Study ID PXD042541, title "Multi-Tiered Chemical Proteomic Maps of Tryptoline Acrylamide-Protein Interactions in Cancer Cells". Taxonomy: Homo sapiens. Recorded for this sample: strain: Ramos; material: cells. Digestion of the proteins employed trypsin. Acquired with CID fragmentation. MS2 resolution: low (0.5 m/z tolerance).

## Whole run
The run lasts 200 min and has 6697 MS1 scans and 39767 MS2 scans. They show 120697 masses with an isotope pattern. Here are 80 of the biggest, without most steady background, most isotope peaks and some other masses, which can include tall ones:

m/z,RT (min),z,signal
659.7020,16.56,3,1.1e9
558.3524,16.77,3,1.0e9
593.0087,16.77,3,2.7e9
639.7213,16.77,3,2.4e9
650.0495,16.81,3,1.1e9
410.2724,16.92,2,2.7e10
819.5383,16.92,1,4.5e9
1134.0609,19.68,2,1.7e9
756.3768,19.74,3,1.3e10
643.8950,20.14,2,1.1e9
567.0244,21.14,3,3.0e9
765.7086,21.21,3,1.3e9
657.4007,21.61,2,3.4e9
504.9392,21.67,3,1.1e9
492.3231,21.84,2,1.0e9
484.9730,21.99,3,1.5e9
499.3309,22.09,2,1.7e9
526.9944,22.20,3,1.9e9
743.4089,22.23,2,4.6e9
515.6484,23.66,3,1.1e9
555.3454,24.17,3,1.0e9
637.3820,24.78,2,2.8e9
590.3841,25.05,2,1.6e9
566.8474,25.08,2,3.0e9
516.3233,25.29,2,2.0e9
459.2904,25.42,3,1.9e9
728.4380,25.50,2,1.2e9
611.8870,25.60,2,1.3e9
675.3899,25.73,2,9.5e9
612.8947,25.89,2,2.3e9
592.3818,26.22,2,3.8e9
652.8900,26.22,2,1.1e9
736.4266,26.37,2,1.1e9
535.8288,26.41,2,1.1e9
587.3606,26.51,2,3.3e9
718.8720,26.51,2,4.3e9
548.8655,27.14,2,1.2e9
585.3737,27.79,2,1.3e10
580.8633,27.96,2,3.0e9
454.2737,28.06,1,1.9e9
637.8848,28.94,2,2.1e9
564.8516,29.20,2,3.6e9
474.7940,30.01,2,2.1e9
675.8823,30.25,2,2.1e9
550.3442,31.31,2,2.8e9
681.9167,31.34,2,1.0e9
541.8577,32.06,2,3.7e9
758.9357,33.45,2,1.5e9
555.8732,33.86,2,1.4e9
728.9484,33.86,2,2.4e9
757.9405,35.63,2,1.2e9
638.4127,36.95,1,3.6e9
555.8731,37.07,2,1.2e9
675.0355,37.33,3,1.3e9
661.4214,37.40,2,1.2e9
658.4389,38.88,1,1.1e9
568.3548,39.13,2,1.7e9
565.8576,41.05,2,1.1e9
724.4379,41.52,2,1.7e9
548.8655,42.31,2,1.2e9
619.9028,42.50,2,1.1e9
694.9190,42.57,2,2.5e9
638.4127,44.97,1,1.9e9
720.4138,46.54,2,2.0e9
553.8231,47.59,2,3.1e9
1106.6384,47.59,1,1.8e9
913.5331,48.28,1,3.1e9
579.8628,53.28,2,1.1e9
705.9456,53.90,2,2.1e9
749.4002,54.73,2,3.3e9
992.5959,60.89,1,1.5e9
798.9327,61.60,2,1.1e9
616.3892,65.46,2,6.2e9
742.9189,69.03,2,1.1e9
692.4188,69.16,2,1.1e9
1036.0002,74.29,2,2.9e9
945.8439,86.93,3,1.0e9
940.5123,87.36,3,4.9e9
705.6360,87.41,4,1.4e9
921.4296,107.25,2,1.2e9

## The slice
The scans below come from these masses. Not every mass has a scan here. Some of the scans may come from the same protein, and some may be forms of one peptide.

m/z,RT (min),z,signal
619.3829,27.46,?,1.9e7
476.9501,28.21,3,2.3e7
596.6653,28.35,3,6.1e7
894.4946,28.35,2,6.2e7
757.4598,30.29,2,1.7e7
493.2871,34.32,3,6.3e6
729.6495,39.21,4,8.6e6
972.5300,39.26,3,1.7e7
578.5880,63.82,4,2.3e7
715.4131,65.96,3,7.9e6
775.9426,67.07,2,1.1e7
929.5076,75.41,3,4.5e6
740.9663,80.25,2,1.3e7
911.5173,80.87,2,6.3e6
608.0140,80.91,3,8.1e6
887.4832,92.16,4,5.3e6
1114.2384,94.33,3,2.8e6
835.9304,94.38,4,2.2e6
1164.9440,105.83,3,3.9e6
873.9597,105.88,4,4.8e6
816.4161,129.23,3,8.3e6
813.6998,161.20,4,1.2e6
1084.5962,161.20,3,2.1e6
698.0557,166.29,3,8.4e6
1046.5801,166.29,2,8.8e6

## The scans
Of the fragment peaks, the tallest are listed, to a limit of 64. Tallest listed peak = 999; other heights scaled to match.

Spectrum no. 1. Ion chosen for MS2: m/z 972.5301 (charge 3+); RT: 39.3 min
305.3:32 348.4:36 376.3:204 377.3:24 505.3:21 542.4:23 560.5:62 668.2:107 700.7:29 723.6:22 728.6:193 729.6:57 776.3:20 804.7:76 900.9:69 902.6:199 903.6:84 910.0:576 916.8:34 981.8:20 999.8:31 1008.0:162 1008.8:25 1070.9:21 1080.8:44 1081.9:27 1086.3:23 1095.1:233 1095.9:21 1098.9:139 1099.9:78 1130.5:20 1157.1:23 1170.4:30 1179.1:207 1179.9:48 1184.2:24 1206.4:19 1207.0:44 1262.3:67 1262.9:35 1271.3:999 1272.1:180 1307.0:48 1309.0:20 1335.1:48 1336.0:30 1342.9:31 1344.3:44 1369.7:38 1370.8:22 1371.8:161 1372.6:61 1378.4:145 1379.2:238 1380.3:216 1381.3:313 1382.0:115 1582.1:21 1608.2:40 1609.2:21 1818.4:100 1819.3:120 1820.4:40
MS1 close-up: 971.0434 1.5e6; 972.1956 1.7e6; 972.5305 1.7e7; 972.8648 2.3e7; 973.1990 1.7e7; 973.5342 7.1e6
Fragment annotation: y4 505.3, y8 902.6, y9^2 +K[TMTpro] 668.2, y11^2 +SE 776.3, y12^2 +G 804.7, y14 +PL 1818.4, b1 +[TMTpro]-A 376.3, b3 +PS 560.5, b5 +PA 728.6, b8 +PSS 999.8, b9 +V 1098.9, b11 +PL 1309.0, b14 +GSE 1582.1, b15^2 +K[TMTpro] 1008.0, b18^2 +PSN 1157.1, b3-18 542.4, b8-18 981.8, b9-18 1080.8, a1 348.4, b1 iso1 377.3, b5 iso1 729.6, y8 iso1 903.6, b9-18 iso1 1081.9, y14 iso1 1819.3
Top hit: [TMTpro]-APSPAPSSVPLGSEK[TMTpro]PSNVSQDR
Estimated confidence: 99%

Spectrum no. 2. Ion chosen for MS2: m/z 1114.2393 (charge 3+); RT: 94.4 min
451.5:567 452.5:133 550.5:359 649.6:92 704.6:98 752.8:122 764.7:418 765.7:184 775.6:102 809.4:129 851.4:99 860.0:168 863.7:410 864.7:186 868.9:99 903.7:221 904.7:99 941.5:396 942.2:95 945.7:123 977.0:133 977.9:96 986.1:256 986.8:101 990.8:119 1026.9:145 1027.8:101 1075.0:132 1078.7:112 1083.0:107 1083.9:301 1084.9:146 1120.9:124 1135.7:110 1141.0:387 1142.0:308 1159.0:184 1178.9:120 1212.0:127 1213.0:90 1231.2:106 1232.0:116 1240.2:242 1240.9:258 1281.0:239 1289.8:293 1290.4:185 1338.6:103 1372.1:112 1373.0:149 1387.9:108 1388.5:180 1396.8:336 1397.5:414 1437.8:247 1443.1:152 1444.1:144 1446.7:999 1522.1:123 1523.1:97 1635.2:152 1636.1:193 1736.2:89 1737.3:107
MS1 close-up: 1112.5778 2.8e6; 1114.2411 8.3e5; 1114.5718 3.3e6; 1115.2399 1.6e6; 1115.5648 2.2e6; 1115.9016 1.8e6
Fragment annotation: y1 +K[TMTpro] 451.5, y2 +V 550.5, y3 +V 649.6, y4 +D 764.7, y5 +V 863.7, y6 +Y 1026.9, y7 +G 1083.9, y8 +G 1141.0, y9 +A 1212.0, b4 704.6, b5 +A 775.6, b6 +Q 903.7, b7 +S 990.8, b9 +ST 1178.9, b15 1736.2, b15^2 868.9, b20-18^2 1120.9, y1 iso1 452.5, y4 iso1 765.7, y5 iso1 864.7, b6 iso1 904.7, y6 iso1 1027.8, y7 iso1 1084.9, y8 iso1 1142.0, y9 iso1 1213.0, b15 iso1 1737.3
Top hit: [TMTpro]-ADVNAQSSTGNTALTYAC[Carbamidomethyl]AGGYVDVVK[TMTpro]
Estimated confidence: 99%

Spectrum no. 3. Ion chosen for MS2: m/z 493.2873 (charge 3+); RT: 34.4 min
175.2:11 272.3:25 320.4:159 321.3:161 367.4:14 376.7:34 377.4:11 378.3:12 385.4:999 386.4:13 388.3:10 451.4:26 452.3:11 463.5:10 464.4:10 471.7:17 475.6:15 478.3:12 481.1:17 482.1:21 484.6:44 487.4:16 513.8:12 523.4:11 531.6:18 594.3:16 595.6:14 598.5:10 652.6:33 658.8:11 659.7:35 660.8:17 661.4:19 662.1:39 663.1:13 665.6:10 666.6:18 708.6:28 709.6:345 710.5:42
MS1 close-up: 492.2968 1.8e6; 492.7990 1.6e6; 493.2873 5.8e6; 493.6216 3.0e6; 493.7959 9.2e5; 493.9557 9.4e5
Fragment annotation: y4^2 272.3, y6^2 +PE 385.4, b4 709.6, b9^2 652.6, b4 iso1 710.5
Top hit: [TMTpro]-AFADPEVLRR
Estimated confidence: 98%

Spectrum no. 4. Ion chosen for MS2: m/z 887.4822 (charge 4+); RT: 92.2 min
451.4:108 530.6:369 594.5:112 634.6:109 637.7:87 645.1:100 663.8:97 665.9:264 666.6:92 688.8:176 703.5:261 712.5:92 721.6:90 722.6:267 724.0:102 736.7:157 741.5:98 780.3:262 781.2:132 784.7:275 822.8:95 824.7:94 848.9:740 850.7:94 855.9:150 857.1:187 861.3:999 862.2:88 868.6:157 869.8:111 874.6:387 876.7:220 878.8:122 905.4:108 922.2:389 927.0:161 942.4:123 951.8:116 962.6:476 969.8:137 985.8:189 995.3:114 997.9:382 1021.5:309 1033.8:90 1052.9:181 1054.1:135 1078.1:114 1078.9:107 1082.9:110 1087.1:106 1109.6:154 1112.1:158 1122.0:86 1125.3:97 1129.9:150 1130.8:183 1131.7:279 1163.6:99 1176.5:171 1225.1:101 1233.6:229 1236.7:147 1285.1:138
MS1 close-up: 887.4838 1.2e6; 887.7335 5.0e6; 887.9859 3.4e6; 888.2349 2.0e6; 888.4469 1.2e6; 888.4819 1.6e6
Fragment annotation: y12^2 722.6, y14^2 +HD 848.9, y15^2 +I 905.4, y17^2 +AN 997.9, b3 +[TMTpro]-TEV 634.6, b5 +SF 868.6, b15^2 995.3, b16^2 +D 1052.9, b20^3 922.2, y20^3 or y8 784.7, b5 iso1 869.8
Top hit: [TMTpro]-TEVSFTLNEDLANIHDIGGK[TMTpro]PASVSAPR
Estimated confidence: 99%

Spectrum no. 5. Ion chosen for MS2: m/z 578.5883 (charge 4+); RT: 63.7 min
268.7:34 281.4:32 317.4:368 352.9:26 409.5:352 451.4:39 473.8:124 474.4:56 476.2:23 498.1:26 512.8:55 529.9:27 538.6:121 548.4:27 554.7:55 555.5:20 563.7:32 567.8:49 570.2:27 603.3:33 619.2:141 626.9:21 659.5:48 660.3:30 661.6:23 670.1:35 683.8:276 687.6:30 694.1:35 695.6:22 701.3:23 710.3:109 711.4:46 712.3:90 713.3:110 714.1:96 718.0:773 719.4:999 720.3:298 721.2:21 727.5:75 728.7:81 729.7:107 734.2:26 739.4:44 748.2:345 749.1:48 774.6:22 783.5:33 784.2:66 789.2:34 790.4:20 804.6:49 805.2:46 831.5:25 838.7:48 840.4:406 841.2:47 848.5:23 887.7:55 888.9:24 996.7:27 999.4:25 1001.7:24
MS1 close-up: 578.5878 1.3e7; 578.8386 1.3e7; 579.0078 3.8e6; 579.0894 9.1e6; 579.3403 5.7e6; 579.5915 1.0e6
Fragment annotation: y4^2 409.5, y6^2 +EE 538.6, y8^2 +LE 659.5, y9^2 +T 710.3, y10^2 +F 783.5, y11^2 +I 840.4, b3^2 +[TMTpro]-RGD 317.4, b8^2 619.2, b9^2 +E 683.8, b10^2 +E 748.2, b11^2 +L 804.6, b13^3 +PK[TMTpro] 713.3, y9^3 or y5^2 473.8
Top hit: [TMTpro]-RGDIFTLEEELPK[TMTpro]R
Estimated confidence: 99%

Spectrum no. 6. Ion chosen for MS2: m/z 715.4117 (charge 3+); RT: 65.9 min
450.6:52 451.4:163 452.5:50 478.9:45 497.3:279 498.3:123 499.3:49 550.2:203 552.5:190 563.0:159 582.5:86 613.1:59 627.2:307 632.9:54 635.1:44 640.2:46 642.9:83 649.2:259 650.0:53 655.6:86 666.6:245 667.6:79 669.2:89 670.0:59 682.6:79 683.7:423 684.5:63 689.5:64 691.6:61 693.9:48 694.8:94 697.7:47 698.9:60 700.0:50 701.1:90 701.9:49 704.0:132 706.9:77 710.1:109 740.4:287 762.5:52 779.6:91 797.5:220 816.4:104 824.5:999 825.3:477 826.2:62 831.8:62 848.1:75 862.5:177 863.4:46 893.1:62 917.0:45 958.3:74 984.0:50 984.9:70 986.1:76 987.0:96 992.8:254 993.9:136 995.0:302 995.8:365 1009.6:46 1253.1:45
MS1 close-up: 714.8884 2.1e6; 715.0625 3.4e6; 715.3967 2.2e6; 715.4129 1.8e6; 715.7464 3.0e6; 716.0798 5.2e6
Fragment annotation: y1 +K[TMTpro] 451.4, y2 +T 552.5, y3 +N 666.6, y4 +L 779.6, b5 995.8, b6^2 +E 563.0, b7^2 +Q 627.2, b8^2 +I 683.7, b9^2 +L 740.4, y1 iso1 452.5, y3 iso1 667.6
Top hit: [TMTpro]-IREEYEQILNTK[TMTpro]
Estimated confidence: 99%

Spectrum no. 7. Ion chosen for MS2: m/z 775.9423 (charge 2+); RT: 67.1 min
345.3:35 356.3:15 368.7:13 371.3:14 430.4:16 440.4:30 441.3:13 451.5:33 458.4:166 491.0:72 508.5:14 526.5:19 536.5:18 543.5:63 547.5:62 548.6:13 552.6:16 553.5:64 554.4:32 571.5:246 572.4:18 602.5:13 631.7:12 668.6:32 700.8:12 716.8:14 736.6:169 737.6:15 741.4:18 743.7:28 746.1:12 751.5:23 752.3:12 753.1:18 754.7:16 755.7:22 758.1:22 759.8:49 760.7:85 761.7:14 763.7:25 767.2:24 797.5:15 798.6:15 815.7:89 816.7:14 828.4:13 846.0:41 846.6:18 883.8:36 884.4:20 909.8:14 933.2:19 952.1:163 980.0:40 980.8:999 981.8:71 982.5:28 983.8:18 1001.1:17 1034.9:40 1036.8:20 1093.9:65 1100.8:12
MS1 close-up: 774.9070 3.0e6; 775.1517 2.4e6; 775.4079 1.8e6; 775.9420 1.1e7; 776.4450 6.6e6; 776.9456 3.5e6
Fragment annotation: y1 +K[TMTpro] 451.5, y4 +PST 736.6, y5 +F 883.8, y6 +P 980.8, y6^2 491.0, y7 +I 1093.9, y7^2 547.5, b3 +SQE 345.3, b4 +I 458.4, b5 +I 571.5, b6 +P 668.6, b7 +F 815.7, b4-18 440.4, b5-18 553.5, a5 543.5, parent-18^2 767.2, b5 iso1 572.4, y4 iso1 737.6, b7 iso1 816.7
Top hit: SQEIIPFPSTK[TMTpro]
Estimated confidence: 99%

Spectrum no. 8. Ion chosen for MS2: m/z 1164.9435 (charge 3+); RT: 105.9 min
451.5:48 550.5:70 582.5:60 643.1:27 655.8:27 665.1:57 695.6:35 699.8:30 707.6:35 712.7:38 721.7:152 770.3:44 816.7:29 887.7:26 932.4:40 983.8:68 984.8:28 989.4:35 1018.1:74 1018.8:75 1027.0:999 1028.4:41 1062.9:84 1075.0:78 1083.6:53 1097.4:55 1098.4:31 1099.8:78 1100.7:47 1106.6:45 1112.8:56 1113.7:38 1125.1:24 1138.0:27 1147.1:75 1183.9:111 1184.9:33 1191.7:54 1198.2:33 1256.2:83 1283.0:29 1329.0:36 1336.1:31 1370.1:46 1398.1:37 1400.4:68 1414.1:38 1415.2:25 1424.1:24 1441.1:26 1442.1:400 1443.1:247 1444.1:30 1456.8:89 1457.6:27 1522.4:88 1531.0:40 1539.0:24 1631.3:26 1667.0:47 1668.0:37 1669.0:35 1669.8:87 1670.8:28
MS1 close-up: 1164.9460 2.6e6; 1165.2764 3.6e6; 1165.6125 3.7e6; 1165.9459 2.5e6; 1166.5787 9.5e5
Fragment annotation: y1 +K[TMTpro] 451.5, y2 +M 582.5, y3 +L 695.6, y5 +C[Carbamidomethyl]Q 983.8, y6 +E 1112.8, y7 +A 1183.9, b4 816.7, b5 +A 887.7, b7 +PD 1099.8, b7^2 550.5, b9 +QT 1329.0, b9^2 665.1, b10 +L 1442.1, b10^2 721.7, b11 +P 1539.0, b14^2 +PLN 932.4, b15^2 +N 989.4, b16^2 +F 1062.9, b21^2 1336.1, b7 iso1 1100.7, y6 iso1 1113.7, y7 iso1 1184.9, b10 iso1 1443.1
Top hit: [TMTpro]-ERPEAPDQTLPPLNNFSVAEC[Carbamidomethyl]QLMK[TMTpro]
Estimated confidence: 99%

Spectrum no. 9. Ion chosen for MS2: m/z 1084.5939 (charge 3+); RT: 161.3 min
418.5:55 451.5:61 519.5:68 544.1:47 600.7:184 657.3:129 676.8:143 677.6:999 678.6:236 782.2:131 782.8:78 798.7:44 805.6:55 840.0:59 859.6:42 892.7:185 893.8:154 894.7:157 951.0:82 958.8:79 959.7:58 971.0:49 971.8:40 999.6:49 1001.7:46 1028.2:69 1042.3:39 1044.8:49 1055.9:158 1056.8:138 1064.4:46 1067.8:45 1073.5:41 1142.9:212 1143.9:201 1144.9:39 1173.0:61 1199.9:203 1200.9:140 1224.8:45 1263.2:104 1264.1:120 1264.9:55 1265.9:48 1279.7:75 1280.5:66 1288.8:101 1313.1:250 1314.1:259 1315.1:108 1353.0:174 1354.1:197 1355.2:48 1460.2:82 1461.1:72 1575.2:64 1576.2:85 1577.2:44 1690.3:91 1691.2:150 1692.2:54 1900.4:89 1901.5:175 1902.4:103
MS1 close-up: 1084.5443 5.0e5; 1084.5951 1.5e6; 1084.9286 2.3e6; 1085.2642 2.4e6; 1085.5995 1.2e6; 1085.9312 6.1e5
Fragment annotation: y1 +K[TMTpro] 451.5, y3 +PE 677.6, y4 +Q 805.6, y5 +S 892.7, y7 +SY 1142.9, y9 +PI 1353.0, y11^2 +PL 782.2, y14^2 +FDD 971.0, b1 +[TMTpro]-I 418.5, b2 +T 519.5, b5 +PEN 859.6, b6 +V 958.8, b8 +QI 1199.9, b8^2 600.7, b9 +I 1313.1, b9^2 657.3, b10 +F 1460.2, b11 +D 1575.2, b12 +D 1690.3, b14 +PL 1900.4, b14^2 951.0, b20-18^2 1279.7, y6 or b16^2 1055.9, y3 iso1 678.6, b6 iso1 959.7, b8 iso1 1200.9, b9 iso1 1314.1, b10 iso1 1461.1
Top hit: [TMTpro]-ITPENVQIIFDDPLPISYSQPEK[TMTpro]
Estimated confidence: 99%

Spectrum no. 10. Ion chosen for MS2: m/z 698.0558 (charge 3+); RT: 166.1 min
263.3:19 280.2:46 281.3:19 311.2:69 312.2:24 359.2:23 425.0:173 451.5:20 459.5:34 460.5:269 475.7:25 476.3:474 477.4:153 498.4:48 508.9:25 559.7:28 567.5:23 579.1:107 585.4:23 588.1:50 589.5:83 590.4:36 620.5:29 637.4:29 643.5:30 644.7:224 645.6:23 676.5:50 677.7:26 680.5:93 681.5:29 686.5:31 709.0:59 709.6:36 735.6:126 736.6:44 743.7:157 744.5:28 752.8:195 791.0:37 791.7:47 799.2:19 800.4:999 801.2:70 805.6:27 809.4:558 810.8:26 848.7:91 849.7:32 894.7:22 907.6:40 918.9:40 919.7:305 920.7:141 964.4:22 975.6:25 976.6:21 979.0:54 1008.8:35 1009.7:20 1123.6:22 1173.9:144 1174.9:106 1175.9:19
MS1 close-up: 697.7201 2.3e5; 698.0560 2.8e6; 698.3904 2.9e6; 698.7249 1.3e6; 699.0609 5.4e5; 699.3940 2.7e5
Fragment annotation: y2 +NF 280.2, y4 +PV 476.3, y5 +L 589.5, y6 +S 676.5, y7 +E 805.6, y9 +GI 975.6, y11 +PT 1173.9, b4 735.6, b5 +I 848.7, b5^2 425.0, b6 +A 919.7, b6^2 460.5, b9^2 +PTG 588.1, b10^2 +I 644.7, b11^2 +E 709.0, b12^2 +S 752.8, b13^2 +L 809.4, b9-18^2 579.1, b12-18^2 743.7, b13-18^2 800.4, y4 iso1 477.4, y5 iso1 590.4, b4 iso1 736.6, b5 iso1 849.7, b6 iso1 920.7
Top hit: [TMTpro]-SITEIAPTGIESLPVNF
Estimated confidence: 99%

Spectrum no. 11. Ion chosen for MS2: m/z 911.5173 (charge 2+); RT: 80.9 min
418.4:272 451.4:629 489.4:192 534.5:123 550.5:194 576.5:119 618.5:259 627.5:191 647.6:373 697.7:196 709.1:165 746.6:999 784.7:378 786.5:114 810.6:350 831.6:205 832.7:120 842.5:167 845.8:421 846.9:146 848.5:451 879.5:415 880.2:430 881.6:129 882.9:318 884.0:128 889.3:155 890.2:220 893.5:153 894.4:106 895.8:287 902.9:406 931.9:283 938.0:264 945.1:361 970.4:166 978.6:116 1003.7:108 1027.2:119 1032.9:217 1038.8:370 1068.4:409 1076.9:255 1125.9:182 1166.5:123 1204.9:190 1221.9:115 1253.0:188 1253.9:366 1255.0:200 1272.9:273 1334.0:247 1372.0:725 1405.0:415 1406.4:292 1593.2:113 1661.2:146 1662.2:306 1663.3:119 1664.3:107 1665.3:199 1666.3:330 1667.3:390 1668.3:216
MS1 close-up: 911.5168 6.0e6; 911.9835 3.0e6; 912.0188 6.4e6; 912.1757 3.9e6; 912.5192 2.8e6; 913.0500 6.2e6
Fragment annotation: y1 +K[TMTpro] 451.4, y2 +V 550.5, y3 +F 697.7, y4 +S 784.7, y6 +YE 1076.9, y7 +Q 1204.9, y8 +E 1334.0, y9 +A 1405.0, b1 +[TMTpro]-L 418.4, b2 +A 489.4, b3 +E 618.5, b4 +Q 746.6, b6 +YE 1038.8, b7 +S 1125.9, b8 +F 1272.9, b9 +V 1372.0, y5-18 895.8, parent-18^2 902.9
Top hit: [TMTpro]-LAEQYESFVK[TMTpro]
Estimated confidence: 99%

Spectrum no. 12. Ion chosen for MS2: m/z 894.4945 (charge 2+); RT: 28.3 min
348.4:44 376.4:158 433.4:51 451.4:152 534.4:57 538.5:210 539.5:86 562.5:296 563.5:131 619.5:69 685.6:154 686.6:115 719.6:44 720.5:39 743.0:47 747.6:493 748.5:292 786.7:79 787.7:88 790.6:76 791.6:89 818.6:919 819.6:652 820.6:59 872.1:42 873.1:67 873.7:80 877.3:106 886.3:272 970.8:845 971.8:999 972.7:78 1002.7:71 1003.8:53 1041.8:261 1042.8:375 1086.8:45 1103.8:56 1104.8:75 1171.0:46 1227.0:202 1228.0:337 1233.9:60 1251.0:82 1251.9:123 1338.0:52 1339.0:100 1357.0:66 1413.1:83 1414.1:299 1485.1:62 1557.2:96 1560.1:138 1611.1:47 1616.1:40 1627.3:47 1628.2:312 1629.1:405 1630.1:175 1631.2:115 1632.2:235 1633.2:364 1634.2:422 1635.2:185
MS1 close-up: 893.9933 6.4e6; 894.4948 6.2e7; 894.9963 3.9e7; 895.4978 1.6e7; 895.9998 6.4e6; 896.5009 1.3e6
Fragment annotation: y1 +K[TMTpro] 451.4, y2 +S 538.5, y3 +F 685.6, y4 +T 786.7, y5 +S 873.7, y6 +P 970.8, y7 +A 1041.8, y9 +GQ 1227.0, y11 +GE 1413.1, b1 +[TMTpro]-A 376.4, b2 +G 433.4, b3 +E 562.5, b4 +G 619.5, b5 +Q 747.6, b6 +A 818.6, b8 +PS 1002.7, b9 +T 1103.8, b9-17 1086.8, b10-17 1233.9, a1 348.4, a3 534.4, a5 719.6, a6 790.6, y2 iso1 539.5, b3 iso1 563.5, b5 iso1 748.5, b8 iso1 1003.8
Top hit: [TMTpro]-AGEGQAPSTFSK[TMTpro]
Estimated confidence: 99%

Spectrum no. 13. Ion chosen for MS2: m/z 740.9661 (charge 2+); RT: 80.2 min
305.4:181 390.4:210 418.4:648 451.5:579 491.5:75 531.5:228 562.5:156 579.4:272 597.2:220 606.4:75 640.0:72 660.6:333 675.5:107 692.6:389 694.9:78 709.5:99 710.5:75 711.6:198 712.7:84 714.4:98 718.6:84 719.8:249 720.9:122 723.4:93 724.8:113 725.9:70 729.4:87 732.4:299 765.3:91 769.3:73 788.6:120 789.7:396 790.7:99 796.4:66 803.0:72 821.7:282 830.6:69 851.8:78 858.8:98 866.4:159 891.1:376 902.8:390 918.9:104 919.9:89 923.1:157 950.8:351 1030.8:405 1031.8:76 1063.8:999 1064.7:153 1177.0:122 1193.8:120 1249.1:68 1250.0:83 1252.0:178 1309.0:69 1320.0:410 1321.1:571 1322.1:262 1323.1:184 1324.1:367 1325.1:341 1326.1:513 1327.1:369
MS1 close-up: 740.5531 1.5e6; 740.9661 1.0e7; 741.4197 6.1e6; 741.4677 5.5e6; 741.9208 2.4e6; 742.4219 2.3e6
Fragment annotation: y1 +K[TMTpro] 451.5, y2 +Q 579.4, y3 +L 692.6, y4 +E 821.7, y5 +E 950.8, y6 +L 1063.8, b1 +[TMTpro]-I 418.4, b2 +L 531.5, b3 +E 660.6, b4 +E 789.7, b5 +L 902.8, b6 +Q 1030.8, y2-17 562.5, y3-17 675.5, a1 390.4, parent-18^2 732.4, b4 iso1 790.7, b6 iso1 1031.8, y6 iso1 1064.7
Top hit: [TMTpro]-ILEELQK[TMTpro]
Estimated confidence: 70%
Runners-up: [TMTpro]-IIEEIQK[TMTpro] (25%)

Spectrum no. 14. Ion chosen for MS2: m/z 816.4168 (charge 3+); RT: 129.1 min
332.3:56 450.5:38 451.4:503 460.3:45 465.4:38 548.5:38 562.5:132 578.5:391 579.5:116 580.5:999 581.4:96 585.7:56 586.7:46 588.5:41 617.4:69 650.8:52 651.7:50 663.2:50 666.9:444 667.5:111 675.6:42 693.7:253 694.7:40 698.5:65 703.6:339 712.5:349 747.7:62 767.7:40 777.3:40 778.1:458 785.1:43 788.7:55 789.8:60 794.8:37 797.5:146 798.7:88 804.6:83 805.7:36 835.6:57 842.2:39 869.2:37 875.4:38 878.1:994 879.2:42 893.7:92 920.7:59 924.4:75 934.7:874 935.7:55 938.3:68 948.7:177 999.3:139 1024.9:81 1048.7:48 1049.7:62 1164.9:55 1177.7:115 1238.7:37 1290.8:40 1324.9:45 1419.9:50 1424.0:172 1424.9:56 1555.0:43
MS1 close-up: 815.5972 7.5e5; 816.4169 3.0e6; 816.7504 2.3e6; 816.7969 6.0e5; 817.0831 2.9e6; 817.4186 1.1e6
Fragment annotation: y1 +K[TMTpro] 451.4, y2 +E 580.5, y3 +I 693.7, y5 +AE 893.7, y6 +M 1024.9, b1 +[TMTpro]-C[Carbamidomethyl] 465.4, b2 +I 578.5, b3 +P 675.6, b4 +C[Carbamidomethyl] 835.6, b5 +I 948.7, b6 +T 1049.7, b7 +D 1164.9, b8 +C[Carbamidomethyl] 1324.9, b8^2 663.2, b9 +V 1424.0, b9^2 712.5, b10 +M 1555.0, b10^2 778.1, b12^2 +AE 878.1, b13^2 +I 934.7, b14^2 +E 999.3, b9-18^2 703.6, b12-18^2 869.2, a5 920.7, y7^2 or y2-18 562.5, b11-18^2 or y4-18 804.6, b2 iso1 579.5, y2 iso1 581.4, y3 iso1 694.7, b9 iso1 1424.9
Top hit: [TMTpro]-C[Carbamidomethyl]IPC[Carbamidomethyl]ITDC[Carbamidomethyl]VMAEIEK[TMTpro]
Estimated confidence: 99%

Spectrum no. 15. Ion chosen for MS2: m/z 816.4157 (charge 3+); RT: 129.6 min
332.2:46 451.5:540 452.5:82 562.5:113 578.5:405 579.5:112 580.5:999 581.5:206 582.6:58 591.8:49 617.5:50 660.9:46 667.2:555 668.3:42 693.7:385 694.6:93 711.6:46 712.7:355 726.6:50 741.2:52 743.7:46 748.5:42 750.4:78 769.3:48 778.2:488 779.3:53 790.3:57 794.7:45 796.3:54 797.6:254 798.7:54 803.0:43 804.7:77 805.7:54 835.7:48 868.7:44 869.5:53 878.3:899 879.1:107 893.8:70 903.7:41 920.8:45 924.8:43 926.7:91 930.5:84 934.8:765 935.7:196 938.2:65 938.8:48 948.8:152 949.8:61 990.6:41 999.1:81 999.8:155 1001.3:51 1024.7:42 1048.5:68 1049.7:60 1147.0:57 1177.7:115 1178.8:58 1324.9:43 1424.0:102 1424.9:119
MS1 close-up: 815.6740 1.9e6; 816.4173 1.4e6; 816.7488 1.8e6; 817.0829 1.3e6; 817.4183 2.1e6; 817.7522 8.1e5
The same precursor as scan 14 and at about the same time. Recurring here: that scan's b12^2, b13^2, b14^2, y1, y2, y3, y5 and y6.
Fragment annotation: y1 +K[TMTpro] 451.5, y2 +E 580.5, y3 +I 693.7, y5 +AE 893.8, y6 +M 1024.7, b2 +[TMTpro]-C[Carbamidomethyl]I 578.5, b4 +PC[Carbamidomethyl] 835.7, b5 +I 948.8, b6 +T 1049.7, b8 +DC[Carbamidomethyl] 1324.9, b9 +V 1424.0, b9^2 712.7, b10^2 +M 778.2, b12^2 +AE 878.3, b13^2 +I 934.8, b14^2 +E 999.1, y13-18^2 926.7, y7^2 or y2-18 562.5, y1 iso1 452.5, b2 iso1 579.5, y2 iso1 581.5, y3 iso1 694.6, b5 iso1 949.8
Top hit: [TMTpro]-C[Carbamidomethyl]IPC[Carbamidomethyl]ITDC[Carbamidomethyl]VMAEIEK[TMTpro]
Estimated confidence: 99%

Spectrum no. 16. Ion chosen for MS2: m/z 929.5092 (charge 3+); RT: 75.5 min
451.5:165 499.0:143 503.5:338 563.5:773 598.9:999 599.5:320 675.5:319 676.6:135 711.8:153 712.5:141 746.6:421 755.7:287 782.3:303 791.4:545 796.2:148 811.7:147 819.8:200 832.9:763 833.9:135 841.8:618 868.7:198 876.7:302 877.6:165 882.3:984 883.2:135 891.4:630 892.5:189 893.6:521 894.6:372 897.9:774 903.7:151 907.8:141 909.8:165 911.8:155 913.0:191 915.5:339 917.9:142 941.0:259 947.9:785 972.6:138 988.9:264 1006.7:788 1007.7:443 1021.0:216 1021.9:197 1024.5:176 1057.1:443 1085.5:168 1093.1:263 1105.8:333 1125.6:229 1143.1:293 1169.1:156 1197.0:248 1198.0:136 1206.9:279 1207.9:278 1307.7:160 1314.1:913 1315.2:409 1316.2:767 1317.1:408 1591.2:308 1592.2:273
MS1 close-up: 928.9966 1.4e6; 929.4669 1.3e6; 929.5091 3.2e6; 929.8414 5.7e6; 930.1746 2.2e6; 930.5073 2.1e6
Fragment annotation: y4 503.5, y6 +GD 675.5, y7 +A 746.6, y8 +F 893.6, y9 +I 1006.7, y10 +V 1105.8, y11 +T 1206.9, y15^2 796.2, b2 +[TMTpro]-K[TMTpro]M 868.7, b3^2 +Q 499.0, b4^2 +E 563.5, b5 +A 1197.0, b8^2 +PES 755.7, b9^2 +A 791.4, b10^2 +T 841.8, b11^2 +V 891.4, b12^2 +I 947.9, b14^2 +FA 1057.1, b15^2 +G 1085.5, b11-18^2 882.3, y6 iso1 676.6, y8 iso1 894.6, y9 iso1 1007.7, b5 iso1 1198.0
Top hit: [TMTpro]-K[TMTpro]MQEAPESATVIFAGDTNLR
Estimated confidence: 99%

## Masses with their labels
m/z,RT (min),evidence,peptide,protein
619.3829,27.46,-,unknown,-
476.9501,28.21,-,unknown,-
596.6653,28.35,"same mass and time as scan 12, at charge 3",[TMTpro]-AGEGQAPSTFSK[TMTpro],KDM4B
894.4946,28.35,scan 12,[TMTpro]-AGEGQAPSTFSK[TMTpro],KDM4B
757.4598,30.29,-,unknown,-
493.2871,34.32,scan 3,[TMTpro]-AFADPEVLRR,ANKRD17 (or a close relative)
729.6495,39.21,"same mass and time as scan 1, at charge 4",[TMTpro]-APSPAPSSVPLGSEK[TMTpro]PSNVSQDR,ANKRD17
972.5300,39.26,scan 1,[TMTpro]-APSPAPSSVPLGSEK[TMTpro]PSNVSQDR,ANKRD17
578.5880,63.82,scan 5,[TMTpro]-RGDIFTLEEELPK[TMTpro]R,KDM4B
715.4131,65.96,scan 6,[TMTpro]-IREEYEQILNTK[TMTpro],AKIRIN1
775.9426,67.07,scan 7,SQEIIPFPSTK[TMTpro],TDP2
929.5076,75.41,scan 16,[TMTpro]-K[TMTpro]MQEAPESATVIFAGDTNLR,TDP2
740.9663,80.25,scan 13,[TMTpro]-ILEELQK[TMTpro] (I or L uncertain),ANKRD17 (or a close relative)
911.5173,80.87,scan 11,[TMTpro]-LAEQYESFVK[TMTpro],AKIRIN1
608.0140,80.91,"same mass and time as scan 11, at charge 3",[TMTpro]-LAEQYESFVK[TMTpro],AKIRIN1
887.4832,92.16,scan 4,[TMTpro]-TEVSFTLNEDLANIHDIGGK[TMTpro]PASVSAPR,GTF2F2
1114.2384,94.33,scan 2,[TMTpro]-ADVNAQSSTGNTALTYAC[Carbamidomethyl]AGGYVDVVK[TMTpro],ANKRD17
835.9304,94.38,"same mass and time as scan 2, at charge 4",[TMTpro]-ADVNAQSSTGNTALTYAC[Carbamidomethyl]AGGYVDVVK[TMTpro],ANKRD17
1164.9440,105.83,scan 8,[TMTpro]-ERPEAPDQTLPPLNNFSVAEC[Carbamidomethyl]QLMK[TMTpro],AKT2
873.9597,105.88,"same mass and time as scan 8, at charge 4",[TMTpro]-ERPEAPDQTLPPLNNFSVAEC[Carbamidomethyl]QLMK[TMTpro],AKT2
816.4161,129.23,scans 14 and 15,[TMTpro]-C[Carbamidomethyl]IPC[Carbamidomethyl]ITDC[Carbamidomethyl]VMAEIEK[TMTpro],FCF1
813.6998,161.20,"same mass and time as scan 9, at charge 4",[TMTpro]-ITPENVQIIFDDPLPISYSQPEK[TMTpro],ANKRD17
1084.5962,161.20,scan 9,[TMTpro]-ITPENVQIIFDDPLPISYSQPEK[TMTpro],ANKRD17
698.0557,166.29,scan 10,[TMTpro]-SITEIAPTGIESLPVNF,TRIM59 (or a close relative)
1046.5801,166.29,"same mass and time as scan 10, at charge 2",[TMTpro]-SITEIAPTGIESLPVNF,TRIM59 (or a close relative)

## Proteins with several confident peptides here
- Scans 1, 2, 3, 9 and 13: 5 peptides of Ankyrin repeat domain-containing protein 17 (ANKRD17, O75179). These scans cover residues 194-203, 325-351, 865-871, 1576-1598 and 2399-2421 of its 2603 residues. 2 of the peptides could also come from a close relative.
- Scans 5 and 12: 2 peptides of Lysine-specific demethylase 4B (KDM4B, O94953). These scans cover residues 591-602 and 1020-1033 of its 1096 residues.
- Scans 6 and 11: 2 peptides of Akirin-1 (AKIRIN1, Q9H9L7). These scans cover residues 152-173 of its 192 residues.
- Scans 7 and 16: 2 peptides of Tyrosyl-DNA phosphodiesterase 2 (TDP2, O95551). These scans cover residues 193-203 and 247-266 of its 362 residues.